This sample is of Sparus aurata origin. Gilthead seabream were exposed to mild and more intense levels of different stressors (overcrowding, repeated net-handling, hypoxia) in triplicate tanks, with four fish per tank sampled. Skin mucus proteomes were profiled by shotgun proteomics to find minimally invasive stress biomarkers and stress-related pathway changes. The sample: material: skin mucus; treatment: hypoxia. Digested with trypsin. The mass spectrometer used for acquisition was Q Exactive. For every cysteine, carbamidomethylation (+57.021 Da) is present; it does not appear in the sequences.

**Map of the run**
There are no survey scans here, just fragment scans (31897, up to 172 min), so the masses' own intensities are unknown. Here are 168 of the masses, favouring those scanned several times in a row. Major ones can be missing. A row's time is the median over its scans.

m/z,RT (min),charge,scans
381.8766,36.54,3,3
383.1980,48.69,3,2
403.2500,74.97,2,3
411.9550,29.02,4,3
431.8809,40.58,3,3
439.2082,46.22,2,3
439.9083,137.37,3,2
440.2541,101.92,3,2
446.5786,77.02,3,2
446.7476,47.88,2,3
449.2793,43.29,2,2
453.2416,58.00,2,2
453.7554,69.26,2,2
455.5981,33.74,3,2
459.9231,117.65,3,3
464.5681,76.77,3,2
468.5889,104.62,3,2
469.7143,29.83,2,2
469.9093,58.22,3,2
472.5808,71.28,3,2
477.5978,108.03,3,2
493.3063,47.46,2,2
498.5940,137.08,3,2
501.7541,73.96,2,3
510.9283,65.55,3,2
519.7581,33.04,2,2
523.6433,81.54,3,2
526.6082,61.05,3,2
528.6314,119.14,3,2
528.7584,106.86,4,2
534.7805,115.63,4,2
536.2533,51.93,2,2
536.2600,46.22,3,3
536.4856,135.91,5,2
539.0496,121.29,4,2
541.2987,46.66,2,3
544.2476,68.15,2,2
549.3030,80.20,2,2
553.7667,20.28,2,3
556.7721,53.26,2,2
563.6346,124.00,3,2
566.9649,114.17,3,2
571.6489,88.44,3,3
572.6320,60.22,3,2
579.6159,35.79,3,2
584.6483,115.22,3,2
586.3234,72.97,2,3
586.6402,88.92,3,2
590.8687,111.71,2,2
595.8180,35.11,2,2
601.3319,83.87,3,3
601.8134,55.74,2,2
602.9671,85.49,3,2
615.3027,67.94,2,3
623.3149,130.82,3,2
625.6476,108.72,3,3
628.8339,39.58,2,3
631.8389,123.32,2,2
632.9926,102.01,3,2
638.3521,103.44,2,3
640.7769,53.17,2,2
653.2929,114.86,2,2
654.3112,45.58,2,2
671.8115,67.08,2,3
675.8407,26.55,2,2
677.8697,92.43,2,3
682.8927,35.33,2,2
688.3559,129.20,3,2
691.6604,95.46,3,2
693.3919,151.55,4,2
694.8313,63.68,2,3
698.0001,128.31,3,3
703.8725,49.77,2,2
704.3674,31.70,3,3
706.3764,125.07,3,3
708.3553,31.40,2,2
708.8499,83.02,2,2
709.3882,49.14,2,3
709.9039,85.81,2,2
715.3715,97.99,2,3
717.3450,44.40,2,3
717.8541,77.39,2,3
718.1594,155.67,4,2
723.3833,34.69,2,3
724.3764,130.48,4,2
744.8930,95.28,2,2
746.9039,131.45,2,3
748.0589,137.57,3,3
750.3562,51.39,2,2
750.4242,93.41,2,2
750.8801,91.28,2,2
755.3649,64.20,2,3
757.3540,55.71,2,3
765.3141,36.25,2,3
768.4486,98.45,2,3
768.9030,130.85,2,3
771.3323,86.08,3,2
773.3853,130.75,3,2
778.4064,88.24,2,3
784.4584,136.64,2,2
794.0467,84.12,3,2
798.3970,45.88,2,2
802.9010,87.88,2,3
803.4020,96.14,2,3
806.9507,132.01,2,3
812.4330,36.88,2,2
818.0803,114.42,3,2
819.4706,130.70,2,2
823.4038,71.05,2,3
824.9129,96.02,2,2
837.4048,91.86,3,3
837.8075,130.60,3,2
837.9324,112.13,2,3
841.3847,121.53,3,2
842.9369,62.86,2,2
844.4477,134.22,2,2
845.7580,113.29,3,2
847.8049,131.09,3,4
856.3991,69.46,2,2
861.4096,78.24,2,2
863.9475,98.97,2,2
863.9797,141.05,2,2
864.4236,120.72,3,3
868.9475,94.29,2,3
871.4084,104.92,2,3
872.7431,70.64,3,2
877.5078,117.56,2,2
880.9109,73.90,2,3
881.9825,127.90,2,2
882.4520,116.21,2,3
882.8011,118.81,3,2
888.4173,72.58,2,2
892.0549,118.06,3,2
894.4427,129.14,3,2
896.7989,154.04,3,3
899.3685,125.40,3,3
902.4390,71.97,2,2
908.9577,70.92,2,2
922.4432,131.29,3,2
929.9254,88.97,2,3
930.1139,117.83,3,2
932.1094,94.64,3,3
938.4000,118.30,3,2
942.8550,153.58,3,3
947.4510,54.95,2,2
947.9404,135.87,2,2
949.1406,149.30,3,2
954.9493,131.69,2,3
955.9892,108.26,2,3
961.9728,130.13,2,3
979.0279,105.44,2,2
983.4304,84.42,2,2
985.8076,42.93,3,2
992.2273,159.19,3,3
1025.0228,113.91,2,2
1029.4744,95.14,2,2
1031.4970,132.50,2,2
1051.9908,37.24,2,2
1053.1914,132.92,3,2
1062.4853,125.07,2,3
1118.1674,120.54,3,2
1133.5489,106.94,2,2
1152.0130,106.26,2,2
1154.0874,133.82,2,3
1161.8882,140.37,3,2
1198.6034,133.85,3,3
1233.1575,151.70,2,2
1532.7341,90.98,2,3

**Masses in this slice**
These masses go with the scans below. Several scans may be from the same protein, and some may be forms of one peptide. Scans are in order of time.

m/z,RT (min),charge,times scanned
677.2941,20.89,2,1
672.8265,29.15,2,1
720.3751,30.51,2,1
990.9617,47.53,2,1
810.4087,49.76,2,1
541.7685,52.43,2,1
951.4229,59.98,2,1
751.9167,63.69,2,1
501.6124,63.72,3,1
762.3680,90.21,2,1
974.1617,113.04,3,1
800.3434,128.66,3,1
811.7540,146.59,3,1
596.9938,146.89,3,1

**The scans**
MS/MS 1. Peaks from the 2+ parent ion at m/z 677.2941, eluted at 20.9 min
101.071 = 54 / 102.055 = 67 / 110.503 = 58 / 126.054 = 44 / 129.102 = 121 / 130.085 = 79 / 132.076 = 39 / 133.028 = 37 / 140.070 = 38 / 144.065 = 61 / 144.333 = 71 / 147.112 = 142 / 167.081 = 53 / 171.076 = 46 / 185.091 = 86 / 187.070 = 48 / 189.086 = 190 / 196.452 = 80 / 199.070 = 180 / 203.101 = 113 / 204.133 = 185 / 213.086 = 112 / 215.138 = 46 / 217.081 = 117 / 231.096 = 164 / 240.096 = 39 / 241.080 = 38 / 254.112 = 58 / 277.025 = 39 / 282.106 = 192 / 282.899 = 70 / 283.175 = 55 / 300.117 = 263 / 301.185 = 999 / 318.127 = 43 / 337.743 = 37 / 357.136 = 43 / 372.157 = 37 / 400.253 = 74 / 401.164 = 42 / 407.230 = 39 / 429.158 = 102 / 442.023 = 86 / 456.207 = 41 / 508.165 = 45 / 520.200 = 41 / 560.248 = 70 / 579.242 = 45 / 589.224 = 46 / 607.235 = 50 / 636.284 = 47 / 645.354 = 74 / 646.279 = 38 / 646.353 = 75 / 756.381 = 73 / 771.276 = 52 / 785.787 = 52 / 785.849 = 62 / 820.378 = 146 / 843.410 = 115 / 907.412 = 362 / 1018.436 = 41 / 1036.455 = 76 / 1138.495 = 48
Interpreted peaks: y1 147.11; y2 204.13; y3 301.19; y4 400.25; y8 820.38; y9 907.41; y10 1036.46; b2 217.08; b3 318.13; y1-H2O 129.10; y1-NH3 130.09; y3-H2O 283.18; y8-CH4SO 756.38; y9-CH4SO 843.41; y10-H2O 1018.44; y11-H2O++ 560.25; b2-H2O 199.07; b3-H2O 300.12; b4-H2O 429.16; a2 189.09; TT-H2O internal 185.09; TT internal 203.10; TE-H2O internal 213.09; TE internal 231.10; immonium E 102.06
Interpretation: DTTESGSEM[Oxidation]VPGK
Assignment confidence: high, 99%
Source protein: Regulator of chromosome condensation 1 (RCC1, A0A671W5U6)

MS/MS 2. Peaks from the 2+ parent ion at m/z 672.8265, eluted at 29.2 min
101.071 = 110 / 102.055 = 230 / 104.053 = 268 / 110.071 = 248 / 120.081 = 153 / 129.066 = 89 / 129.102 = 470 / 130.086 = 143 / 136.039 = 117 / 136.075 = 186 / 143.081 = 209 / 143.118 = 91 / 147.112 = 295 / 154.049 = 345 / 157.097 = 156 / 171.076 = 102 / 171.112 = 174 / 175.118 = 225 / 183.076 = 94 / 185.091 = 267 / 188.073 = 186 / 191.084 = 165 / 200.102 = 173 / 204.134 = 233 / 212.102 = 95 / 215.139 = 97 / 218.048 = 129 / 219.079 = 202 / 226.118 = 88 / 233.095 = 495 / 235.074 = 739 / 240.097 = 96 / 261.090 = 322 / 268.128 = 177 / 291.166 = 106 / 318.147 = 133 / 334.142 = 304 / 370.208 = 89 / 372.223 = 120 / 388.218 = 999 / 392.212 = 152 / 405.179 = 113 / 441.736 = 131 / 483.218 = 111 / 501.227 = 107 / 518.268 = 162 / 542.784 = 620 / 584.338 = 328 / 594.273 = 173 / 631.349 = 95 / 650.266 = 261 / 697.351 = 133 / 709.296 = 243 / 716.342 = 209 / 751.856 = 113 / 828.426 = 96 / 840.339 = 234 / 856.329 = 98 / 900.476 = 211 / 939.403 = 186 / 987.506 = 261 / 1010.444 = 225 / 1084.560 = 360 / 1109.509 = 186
Interpreted peaks: y1 147.11; y2 204.13; y3 291.17; y4 388.22; y6 584.34; y9 900.48; y10 987.51; y11 1084.56; y11++ 542.78; b2 261.09; y1-H2O 129.10; y1-NH3 130.09; y4-H2O 370.21; y9-H2O++ 441.74; a2 233.10; PSTQS internal 501.23; immonium Q 101.07; immonium E 102.06; immonium M 104.05
Interpretation: MEPSTQSPVPSGK
Assignment confidence: high, 99%
Source protein: Transcription initiation factor IIF subunit alpha (GTF2F1, A0A671UUG0)

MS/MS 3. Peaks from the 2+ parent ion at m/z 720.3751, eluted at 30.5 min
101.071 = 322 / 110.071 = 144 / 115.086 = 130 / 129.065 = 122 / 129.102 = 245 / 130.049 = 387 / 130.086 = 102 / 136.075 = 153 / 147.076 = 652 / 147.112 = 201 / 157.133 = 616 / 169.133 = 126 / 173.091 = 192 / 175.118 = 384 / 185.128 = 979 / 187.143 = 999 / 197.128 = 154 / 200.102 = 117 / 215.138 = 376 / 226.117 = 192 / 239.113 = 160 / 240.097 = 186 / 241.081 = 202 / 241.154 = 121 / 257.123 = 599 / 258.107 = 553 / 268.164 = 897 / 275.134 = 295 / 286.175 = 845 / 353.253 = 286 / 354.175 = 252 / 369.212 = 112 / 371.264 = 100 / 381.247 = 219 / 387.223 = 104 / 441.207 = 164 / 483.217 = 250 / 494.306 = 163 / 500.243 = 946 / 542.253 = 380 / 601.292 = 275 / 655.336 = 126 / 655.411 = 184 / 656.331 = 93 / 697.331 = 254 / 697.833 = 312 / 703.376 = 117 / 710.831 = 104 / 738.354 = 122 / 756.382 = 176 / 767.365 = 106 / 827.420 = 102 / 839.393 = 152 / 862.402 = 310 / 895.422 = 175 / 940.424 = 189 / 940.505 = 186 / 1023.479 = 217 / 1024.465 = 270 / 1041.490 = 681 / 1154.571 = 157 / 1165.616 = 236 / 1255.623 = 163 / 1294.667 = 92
Interpreted peaks: y1 147.08; y2 275.13; y4 500.24; y5 601.29; y6 738.35; y7 839.39; y9 1041.49; y10 1154.57; y11 1255.62; b2 185.13; b3 286.18; b9 940.51; b11 1165.62; y1-H2O 129.07; y1-NH3 130.05; y2-H2O 257.12; y2-NH3 258.11; y4-NH3 483.22; y9-H2O 1023.48; y9-NH3 1024.47; b3-H2O 268.16; b4-H2O 381.25; a2 157.13; AT internal 173.09; TI-CO internal 187.14; TI-H2O internal 197.13; TI internal 215.14; PQ internal 226.12; TH internal 239.11; PQQ internal 354.18; ATIT internal 387.22; TTTH internal 441.21; immonium Q 101.07; immonium H 110.07
Interpretation: IATITTTHTPQQQ
Assignment confidence: high, 99%
Source protein: Membrane-associated guanylate kinase, WW and PDZ domain-containing protein 1 (MAGI1, A0A671UNR1)

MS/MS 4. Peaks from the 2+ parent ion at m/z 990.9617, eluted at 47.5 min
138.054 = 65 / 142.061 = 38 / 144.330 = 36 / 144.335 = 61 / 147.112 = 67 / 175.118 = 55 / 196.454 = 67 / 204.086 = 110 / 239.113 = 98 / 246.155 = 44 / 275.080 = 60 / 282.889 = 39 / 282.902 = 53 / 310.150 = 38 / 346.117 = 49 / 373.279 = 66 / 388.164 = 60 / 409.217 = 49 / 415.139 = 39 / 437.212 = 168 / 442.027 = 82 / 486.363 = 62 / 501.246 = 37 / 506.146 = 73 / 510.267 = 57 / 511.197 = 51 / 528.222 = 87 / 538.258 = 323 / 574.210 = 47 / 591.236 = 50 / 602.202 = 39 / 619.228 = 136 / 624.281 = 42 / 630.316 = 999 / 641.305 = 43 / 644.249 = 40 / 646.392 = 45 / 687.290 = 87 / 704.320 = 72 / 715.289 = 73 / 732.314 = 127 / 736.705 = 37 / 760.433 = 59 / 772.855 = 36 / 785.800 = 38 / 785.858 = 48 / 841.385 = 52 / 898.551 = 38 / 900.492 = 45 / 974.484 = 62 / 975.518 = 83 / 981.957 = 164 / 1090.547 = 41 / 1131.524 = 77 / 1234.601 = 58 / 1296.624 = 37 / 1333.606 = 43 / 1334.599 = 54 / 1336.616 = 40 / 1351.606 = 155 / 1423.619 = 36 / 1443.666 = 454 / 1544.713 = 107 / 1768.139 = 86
Interpreted peaks: y1 175.12; y2 246.16; y6 630.32; y11 1131.52; y14 1443.67; y15 1544.71; y15++ 772.86; y16++ 841.39; b4 437.21; b5 538.26; b13 1351.61; b13-H2O 1333.61; a4 409.22; a5 510.27; precursor-H2O++ 981.96; HT internal 239.11; AHT internal 310.15; b13-H2O iso1 1334.60
Interpretation: DLAHTPSQSEGLDPGTEAR
Assignment confidence: fairly high, 90%
Source protein: Cyclin-K (CCNK, A0A671V1P5)

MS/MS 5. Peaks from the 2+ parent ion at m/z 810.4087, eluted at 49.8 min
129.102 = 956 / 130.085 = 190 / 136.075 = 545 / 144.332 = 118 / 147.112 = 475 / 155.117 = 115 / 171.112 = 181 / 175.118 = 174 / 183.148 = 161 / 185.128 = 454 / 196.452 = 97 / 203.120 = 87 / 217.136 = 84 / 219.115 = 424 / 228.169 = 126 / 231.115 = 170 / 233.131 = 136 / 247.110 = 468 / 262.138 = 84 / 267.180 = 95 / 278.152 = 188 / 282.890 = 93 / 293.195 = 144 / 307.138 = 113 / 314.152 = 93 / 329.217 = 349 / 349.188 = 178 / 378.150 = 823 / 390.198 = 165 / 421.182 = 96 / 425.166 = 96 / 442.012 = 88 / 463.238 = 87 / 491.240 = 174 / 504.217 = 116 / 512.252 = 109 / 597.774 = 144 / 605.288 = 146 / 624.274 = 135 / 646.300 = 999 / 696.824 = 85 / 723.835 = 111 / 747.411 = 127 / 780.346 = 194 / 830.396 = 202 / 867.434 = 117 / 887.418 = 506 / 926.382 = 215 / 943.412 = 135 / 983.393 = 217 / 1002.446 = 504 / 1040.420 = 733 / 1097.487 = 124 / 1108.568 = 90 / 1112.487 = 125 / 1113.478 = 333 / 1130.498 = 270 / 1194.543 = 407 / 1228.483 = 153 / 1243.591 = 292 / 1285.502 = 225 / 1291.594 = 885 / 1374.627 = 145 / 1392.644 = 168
Interpreted peaks: y1 147.11; y2 278.15; y3 349.19; y4 512.25; y9 1097.49; y10 1194.54; y10++ 597.77; y11 1291.59; y11++ 646.30; y12 1392.64; y12++ 696.82; b2 228.17; b3 329.22; b10 1108.57; y1-H2O 129.10; y1-NH3 130.09; y12-H2O 1374.63; PPDD internal 425.17; immonium Y 136.08
Interpretation: KVTPPDDNQLYAMK
Assignment confidence: high, 99%
Source protein: Ribosomal protein S6 kinase (RPS6KA1, A0A671V8W9)

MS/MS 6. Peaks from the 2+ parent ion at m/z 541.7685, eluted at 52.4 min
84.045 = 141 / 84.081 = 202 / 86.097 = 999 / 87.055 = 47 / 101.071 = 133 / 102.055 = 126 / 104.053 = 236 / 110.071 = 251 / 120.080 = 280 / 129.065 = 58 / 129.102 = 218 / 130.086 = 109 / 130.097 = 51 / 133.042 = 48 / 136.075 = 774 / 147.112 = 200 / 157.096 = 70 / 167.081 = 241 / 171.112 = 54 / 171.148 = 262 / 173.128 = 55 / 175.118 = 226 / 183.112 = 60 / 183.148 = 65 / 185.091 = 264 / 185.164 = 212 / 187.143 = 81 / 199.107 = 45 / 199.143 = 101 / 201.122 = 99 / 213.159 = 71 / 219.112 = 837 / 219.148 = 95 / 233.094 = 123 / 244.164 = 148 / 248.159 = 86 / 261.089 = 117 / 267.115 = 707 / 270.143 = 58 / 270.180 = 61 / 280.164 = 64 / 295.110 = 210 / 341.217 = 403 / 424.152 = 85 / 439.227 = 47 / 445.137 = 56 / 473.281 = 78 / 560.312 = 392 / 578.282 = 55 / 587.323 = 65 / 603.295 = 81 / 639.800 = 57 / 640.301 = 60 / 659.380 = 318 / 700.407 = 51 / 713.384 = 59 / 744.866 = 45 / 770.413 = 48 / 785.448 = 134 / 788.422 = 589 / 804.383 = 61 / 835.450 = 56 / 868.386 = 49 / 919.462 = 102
Interpreted peaks: y1 175.12; y4 473.28; y5 560.31; y6 659.38; y7 788.42; y8 919.46; b2 295.11; b3 424.15; y7-H2O 770.41; a2 267.12; ME-CO internal 233.09; ME internal 261.09; immonium E-H2O 84.05; immonium L/I 86.10; immonium N 87.06; immonium E 102.06; immonium M 104.05; immonium Y 136.08
Interpretation: YMEVSANLR
Assignment confidence: high, 99%
Source protein: Splicing factor 3a, subunit 3 (SF3A3, A0A671W3R5)

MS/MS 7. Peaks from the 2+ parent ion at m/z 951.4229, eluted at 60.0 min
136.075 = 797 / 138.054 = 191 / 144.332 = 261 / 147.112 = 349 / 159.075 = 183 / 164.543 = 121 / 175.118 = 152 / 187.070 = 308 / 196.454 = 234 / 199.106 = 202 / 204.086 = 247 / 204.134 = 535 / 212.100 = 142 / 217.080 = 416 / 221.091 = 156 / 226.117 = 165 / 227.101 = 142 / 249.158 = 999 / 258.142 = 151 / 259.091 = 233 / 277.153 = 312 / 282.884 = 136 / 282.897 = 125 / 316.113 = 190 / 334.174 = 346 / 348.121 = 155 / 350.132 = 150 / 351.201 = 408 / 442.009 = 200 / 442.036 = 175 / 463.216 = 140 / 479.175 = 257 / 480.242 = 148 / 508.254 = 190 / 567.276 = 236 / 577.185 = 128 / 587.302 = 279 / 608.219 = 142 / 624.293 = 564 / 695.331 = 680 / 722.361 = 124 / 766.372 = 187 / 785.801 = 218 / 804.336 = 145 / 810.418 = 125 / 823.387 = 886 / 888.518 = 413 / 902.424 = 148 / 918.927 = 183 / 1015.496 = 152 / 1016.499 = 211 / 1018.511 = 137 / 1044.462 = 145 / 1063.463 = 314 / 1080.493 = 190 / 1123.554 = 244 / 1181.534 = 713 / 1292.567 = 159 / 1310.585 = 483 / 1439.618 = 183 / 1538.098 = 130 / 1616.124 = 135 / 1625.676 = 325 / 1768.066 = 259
Interpreted peaks: y1 147.11; y2 204.13; y3 351.20; y4 480.24; y5 567.28; y6 624.29; y7 695.33; y8 766.37; y9 823.39; y11 1080.49; y12 1181.53; y13 1310.59; y14 1439.62; y16 1625.68; b2 277.15; b3 334.17; b4 463.22; y11-NH3 1063.46; y13-H2O 1292.57; b7-H2O 804.34; a2 249.16; GE-CO internal 159.08; GE internal 187.07; SE internal 217.08; YG internal 221.09; EE internal 259.09; GEE internal 316.11; YGE internal 350.13; YGEE internal 479.18; immonium Y 136.08
Interpretation: IYGEEETQEGAAGSEFGK
Assignment confidence: high, 99%
Source protein: Transcription initiation factor IIF subunit alpha (GTF2F1, A0A671UUG0)

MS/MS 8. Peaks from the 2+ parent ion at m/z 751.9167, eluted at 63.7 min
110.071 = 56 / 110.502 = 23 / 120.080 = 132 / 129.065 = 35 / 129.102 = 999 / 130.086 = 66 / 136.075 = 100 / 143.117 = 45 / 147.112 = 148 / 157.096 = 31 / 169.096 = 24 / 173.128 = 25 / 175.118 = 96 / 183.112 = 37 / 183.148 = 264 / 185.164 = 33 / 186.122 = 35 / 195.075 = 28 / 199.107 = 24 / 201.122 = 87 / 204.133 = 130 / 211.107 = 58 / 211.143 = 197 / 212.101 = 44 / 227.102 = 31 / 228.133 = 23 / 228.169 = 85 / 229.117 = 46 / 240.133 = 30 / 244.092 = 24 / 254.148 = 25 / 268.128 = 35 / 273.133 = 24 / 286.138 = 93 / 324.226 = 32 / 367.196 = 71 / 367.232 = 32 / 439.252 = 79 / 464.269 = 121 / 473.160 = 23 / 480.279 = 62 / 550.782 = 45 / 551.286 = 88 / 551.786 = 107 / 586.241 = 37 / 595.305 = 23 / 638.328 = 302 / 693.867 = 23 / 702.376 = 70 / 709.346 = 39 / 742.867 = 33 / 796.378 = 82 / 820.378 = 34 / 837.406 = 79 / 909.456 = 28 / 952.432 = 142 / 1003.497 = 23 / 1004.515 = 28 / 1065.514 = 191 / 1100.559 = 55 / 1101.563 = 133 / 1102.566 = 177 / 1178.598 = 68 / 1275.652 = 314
Interpreted peaks: y1 147.11; y2 204.13; y3 367.20; y4 480.28; y5 595.31; y6 709.35; y7 837.41; y8 952.43; y9 1065.51; y10 1178.60; y11 1275.65; y11++ 638.33; y12++ 702.38; b2 228.17; y1-H2O 129.10; y1-NH3 130.09; y2-H2O 186.12; y7-NH3 820.38; y12-NH3++ 693.87; b2-NH3 211.14; PLL internal 324.23; PLLD internal 439.25; DQND internal 473.16; immonium Y 136.08
Interpretation: VKPLLDQNDLYGK
Assignment confidence: high, 99%
Source protein: Splicing factor 3a, subunit 3 (SF3A3, A0A671W3R5)

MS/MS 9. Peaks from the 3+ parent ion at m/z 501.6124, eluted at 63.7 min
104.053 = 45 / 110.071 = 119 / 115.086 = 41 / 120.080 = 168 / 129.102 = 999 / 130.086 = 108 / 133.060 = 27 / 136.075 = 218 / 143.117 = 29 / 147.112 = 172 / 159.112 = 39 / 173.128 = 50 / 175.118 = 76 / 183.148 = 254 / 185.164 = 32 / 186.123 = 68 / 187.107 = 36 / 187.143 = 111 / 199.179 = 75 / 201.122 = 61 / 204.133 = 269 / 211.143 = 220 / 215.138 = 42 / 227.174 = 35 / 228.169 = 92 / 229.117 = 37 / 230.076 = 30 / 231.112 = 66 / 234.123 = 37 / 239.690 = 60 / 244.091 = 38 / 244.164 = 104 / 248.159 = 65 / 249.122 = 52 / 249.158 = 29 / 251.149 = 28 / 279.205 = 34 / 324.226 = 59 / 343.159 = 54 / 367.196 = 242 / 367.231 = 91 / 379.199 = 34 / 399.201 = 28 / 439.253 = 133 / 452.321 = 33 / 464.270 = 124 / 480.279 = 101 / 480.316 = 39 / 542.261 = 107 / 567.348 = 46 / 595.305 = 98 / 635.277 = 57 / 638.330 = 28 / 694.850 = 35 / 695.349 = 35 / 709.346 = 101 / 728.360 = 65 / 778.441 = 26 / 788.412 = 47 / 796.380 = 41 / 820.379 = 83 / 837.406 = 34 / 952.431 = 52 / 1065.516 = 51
Same neutral mass as scan 8, at another charge and at about the same time. The peaks in common include that scan's y3, y4, y5, y6, y7, y8, y9 and y11++.
Interpreted peaks: y1 147.11; y2 204.13; y3 367.20; y4 480.28; y5 595.31; y6 709.35; y7 837.41; y8 952.43; y9 1065.52; y11++ 638.33; b2 228.17; y1-H2O 129.10; y1-NH3 130.09; y2-H2O 186.12; y2-NH3 187.11; y7-NH3 820.38; b2-NH3 211.14; PLL internal 324.23; NDL internal 343.16; PLLD internal 439.25; KPLL internal 452.32; immonium Y 136.08
Interpretation: VKPLLDQNDLYGK
Assignment confidence: high, 99%
Source protein: Splicing factor 3a, subunit 3 (SF3A3, A0A671W3R5)

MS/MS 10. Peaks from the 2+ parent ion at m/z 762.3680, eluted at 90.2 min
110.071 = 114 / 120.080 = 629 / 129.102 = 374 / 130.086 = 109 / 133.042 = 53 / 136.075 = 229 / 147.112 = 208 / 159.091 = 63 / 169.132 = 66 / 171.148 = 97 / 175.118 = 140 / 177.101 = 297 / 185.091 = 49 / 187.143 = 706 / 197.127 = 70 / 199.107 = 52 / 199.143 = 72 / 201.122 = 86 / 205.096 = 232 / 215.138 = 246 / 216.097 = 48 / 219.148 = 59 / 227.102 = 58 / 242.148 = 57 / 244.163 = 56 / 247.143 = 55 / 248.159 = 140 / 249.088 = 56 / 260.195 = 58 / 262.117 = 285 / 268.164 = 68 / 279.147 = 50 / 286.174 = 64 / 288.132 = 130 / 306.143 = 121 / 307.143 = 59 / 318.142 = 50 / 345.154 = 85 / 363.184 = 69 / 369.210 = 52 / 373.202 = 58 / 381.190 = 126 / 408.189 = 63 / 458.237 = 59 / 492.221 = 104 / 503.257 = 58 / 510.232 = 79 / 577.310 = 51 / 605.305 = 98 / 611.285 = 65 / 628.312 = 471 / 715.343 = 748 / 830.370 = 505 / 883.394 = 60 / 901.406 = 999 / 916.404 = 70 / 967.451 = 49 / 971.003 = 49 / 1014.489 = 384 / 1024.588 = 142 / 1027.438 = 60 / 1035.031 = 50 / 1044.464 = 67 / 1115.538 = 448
Interpreted peaks: y1 175.12; y7 628.31; y8 715.34; y9 830.37; y10 901.41; y11 1014.49; y12 1115.54; b2 205.10; b3 262.12; b5 510.23; y7-NH3 611.29; y10-H2O 883.39; b5-H2O 492.22; b6-H2O 605.31; a2 177.10; SP internal 185.09; TI-CO internal 187.14; TI-H2O internal 197.13; TI internal 215.14; TIA-H2O internal 268.16; TIA internal 286.17; GFT-H2O internal 288.13; GFT internal 306.14; immonium F 120.08
Interpretation: GFGFTIADSPGGGGQR
Assignment confidence: high, 99%
Source protein: Membrane-associated guanylate kinase, WW and PDZ domain-containing protein 1 (MAGI1, A0A671UNR1)

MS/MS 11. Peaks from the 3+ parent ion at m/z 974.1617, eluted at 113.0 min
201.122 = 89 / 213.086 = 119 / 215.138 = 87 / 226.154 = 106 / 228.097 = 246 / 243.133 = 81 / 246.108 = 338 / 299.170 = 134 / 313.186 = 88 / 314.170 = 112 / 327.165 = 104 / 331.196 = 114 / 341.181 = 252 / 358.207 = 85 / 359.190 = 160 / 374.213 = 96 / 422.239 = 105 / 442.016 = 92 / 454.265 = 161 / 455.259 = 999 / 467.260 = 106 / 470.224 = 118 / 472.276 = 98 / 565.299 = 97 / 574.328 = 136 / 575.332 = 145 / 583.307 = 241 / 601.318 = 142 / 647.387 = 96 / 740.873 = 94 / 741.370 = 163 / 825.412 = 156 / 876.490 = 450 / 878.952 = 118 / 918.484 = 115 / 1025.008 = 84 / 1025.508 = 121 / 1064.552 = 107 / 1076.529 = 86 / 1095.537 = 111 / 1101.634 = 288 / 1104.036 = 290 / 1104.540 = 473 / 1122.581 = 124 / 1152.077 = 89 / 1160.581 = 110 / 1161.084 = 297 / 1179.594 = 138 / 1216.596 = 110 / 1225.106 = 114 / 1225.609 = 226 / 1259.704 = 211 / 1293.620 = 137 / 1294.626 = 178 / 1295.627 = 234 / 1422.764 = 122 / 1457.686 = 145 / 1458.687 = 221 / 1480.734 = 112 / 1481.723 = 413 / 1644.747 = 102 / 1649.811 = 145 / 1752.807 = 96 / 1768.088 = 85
Interpreted peaks: y4 358.21; y5 455.26; y9 876.49; y11 1101.63; y13 1259.70; y14 1422.76; y17++ 878.95; y19++ 1025.01; y21++ 1104.04; y22++ 1160.58; y23++ 1225.11; b3 246.11; b4 359.19; b5 472.28; b6 601.32; y22-NH3++ 1152.08; y23-NH3++ 1216.60; b3-H2O 228.10; b4-H2O 341.18; b5-H2O 454.27; b6-H2O 583.31; b15-NH3 1644.75; a4 331.20; TL internal 215.14; PK internal 226.15; LE internal 243.13; PPVQ internal 422.24; PKPPVQ internal 647.39; y19++ iso1 1025.51; y21++ iso1 1104.54; y22++ iso1 1161.08; y23++ iso1 1225.61
Interpretation: SGTLLEIGTYEGNYYGTPKPPVQPPGGK
Assignment confidence: fairly high, 90%
Source protein: Membrane-associated guanylate kinase, WW and PDZ domain-containing protein 1 (MAGI1, A0A671UNR1)

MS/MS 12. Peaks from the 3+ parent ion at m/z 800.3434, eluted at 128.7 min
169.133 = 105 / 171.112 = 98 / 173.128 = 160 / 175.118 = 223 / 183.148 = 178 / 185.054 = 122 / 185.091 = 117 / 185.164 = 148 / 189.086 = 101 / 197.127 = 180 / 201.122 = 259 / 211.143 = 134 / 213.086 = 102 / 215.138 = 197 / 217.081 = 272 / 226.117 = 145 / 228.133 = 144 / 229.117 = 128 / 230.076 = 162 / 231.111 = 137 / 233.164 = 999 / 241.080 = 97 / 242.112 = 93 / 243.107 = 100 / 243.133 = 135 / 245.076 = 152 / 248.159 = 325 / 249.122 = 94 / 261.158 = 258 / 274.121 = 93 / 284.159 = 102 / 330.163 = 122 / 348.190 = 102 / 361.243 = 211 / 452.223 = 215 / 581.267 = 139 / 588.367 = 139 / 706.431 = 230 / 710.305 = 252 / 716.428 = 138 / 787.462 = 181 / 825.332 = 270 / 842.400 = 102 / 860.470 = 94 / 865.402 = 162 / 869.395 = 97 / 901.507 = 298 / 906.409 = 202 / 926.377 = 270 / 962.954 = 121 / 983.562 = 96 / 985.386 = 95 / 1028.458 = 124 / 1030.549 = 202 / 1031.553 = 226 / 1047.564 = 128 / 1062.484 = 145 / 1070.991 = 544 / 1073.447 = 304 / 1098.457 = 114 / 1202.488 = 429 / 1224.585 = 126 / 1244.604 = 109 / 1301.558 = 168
Interpreted peaks: y1 175.12; y4 452.22; y5 581.27; y6 710.31; y7 825.33; y8 926.38; y9 1073.45; y10 1202.49; y11 1301.56; b2 230.08; b9 985.39; b10 1098.46
Interpretation: DNPSEEAQNLVEFTDEEGYGR
Assignment confidence: high, 99%
Source protein: Splicing factor 3a, subunit 3 (SF3A3, A0A671W3R5)

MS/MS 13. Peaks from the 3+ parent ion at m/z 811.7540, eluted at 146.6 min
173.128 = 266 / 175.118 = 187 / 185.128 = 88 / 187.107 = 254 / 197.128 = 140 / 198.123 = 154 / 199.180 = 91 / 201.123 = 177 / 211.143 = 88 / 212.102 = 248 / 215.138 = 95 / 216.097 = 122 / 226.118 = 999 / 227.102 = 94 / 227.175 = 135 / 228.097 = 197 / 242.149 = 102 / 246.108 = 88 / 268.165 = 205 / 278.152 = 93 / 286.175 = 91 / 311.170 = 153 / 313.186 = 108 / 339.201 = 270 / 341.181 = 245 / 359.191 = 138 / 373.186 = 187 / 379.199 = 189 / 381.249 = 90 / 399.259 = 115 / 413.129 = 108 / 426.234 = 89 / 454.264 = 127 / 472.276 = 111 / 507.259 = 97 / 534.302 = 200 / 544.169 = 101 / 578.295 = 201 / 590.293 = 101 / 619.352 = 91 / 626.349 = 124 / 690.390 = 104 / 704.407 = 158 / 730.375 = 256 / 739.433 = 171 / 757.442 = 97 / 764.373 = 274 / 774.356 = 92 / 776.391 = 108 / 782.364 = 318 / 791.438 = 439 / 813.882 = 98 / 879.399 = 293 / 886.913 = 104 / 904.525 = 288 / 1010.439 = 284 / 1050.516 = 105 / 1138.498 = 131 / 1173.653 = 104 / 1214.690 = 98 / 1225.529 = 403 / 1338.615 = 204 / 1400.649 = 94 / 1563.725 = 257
Interpreted peaks: y2 278.15; y3 379.20; y4 507.26; y5 578.30; y6 764.37; y7 879.40; y8 1010.44; y9 1138.50; y10 1225.53; y11 1338.62; y13 1563.73; y13++ 782.36; b3 246.11; b4 359.19; b5 472.28; b8 757.44; b3-H2O 228.10; b4-H2O 341.18; b5-H2O 454.26; b8-H2O 739.43; LTA-H2O internal 268.17; LTA internal 286.18; IPQ internal 339.20; LLTA internal 399.26; PQIS internal 426.23
Interpretation: ASSILLTAIPQISQMDWAQTMK
Assignment confidence: high, 99%
Source protein: S-methyl-5'-thioadenosine phosphorylase (MTAP, A0A671X393)

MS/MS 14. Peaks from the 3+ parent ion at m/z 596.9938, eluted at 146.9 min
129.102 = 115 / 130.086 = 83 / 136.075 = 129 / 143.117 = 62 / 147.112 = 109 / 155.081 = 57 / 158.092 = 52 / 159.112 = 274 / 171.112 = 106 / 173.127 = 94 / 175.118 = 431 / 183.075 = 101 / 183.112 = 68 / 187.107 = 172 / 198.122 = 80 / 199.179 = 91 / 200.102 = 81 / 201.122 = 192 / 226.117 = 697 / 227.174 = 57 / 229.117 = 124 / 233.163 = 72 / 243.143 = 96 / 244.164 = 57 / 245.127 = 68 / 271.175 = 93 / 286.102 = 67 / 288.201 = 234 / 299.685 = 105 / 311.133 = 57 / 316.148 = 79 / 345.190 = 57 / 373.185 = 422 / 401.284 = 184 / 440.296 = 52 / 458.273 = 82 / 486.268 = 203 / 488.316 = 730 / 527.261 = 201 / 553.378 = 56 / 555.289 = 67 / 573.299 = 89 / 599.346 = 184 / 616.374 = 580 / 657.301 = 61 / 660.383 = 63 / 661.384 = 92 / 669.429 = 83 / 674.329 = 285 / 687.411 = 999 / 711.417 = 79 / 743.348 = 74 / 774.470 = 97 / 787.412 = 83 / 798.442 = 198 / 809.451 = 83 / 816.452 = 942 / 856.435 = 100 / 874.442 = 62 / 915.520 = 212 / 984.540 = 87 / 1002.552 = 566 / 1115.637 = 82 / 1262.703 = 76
Interpreted peaks: y1 175.12; y2 288.20; y3 401.28; y4 488.32; y5 616.37; y6 687.41; y7 816.45; y8 915.52; y9 1002.55; y10 1115.64; y11 1262.70; b2 171.11; b5 527.26; b6 674.33; b7 787.41; b8 874.44; y1-NH3 158.09; y2-NH3 271.18; y5-NH3 599.35; y5-H2O++ 299.69; y7-H2O 798.44; y9-H2O 984.54; b6-NH3 657.30; b8-H2O 856.44; a2 143.12; SV-CO internal 159.11; LS-CO internal 173.13; LS-H2O internal 183.11; SV internal 187.11; PQ-CO internal 198.12; LL-CO internal 199.18; AQ internal 200.10; LS internal 201.12; PQ internal 226.12; LL internal 227.17; VE internal 229.12; SVE internal 316.15; PQF internal 373.19; PQFL internal 486.27; PQFLS internal 573.30
Interpretation: LGMPQFLSVEAQSLLR
Assignment confidence: high, 99%
Source protein: Ribosomal protein S6 kinase (RPS6KA1, A0A671V8W9)

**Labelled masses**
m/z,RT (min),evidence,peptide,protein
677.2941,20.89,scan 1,DTTESGSEM[Oxidation]VPGK,RCC1
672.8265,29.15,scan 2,MEPSTQSPVPSGK,GTF2F1
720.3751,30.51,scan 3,IATITTTHTPQQQ,MAGI1
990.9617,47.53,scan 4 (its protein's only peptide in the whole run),DLAHTPSQSEGLDPGTEAR,CCNK (rests on one peptide)
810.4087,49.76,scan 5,KVTPPDDNQLYAMK,RPS6KA1
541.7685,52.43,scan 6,YMEVSANLR,SF3A3
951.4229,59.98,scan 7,IYGEEETQEGAAGSEFGK,GTF2F1
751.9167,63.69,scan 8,VKPLLDQNDLYGK,SF3A3
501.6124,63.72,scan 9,VKPLLDQNDLYGK,SF3A3
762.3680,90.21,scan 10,GFGFTIADSPGGGGQR,MAGI1
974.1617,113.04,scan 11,SGTLLEIGTYEGNYYGTPKPPVQPPGGK,MAGI1
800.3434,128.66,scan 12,DNPSEEAQNLVEFTDEEGYGR,SF3A3
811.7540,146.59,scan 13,ASSILLTAIPQISQMDWAQTMK,MTAP
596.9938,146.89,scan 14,LGMPQFLSVEAQSLLR,RPS6KA1

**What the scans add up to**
- Scans 2 and 7: 2 peptides of Transcription initiation factor IIF subunit alpha (GTF2F1, A0A671UUG0). These scans cover residues 56-73 and 437-449 of its 531 residues.
- Scans 3, 10 and 11: 3 peptides of Membrane-associated guanylate kinase, WW and PDZ domain-containing protein 1 (MAGI1, A0A671UNR1). These scans cover residues 168-195, 690-705 and 1153-1165 of its 1711 residues.
- Scans 5 and 14: 2 peptides of Ribosomal protein S6 kinase (RPS6KA1, A0A671V8W9). These scans cover residues 99-112 and 297-312 of its 753 residues.
- Scans 6, 8, 9 and 12: 3 peptides of Splicing factor 3a, subunit 3 (SF3A3, A0A671W3R5). These scans cover residues 50-58, 118-138 and 200-212 of its 501 residues.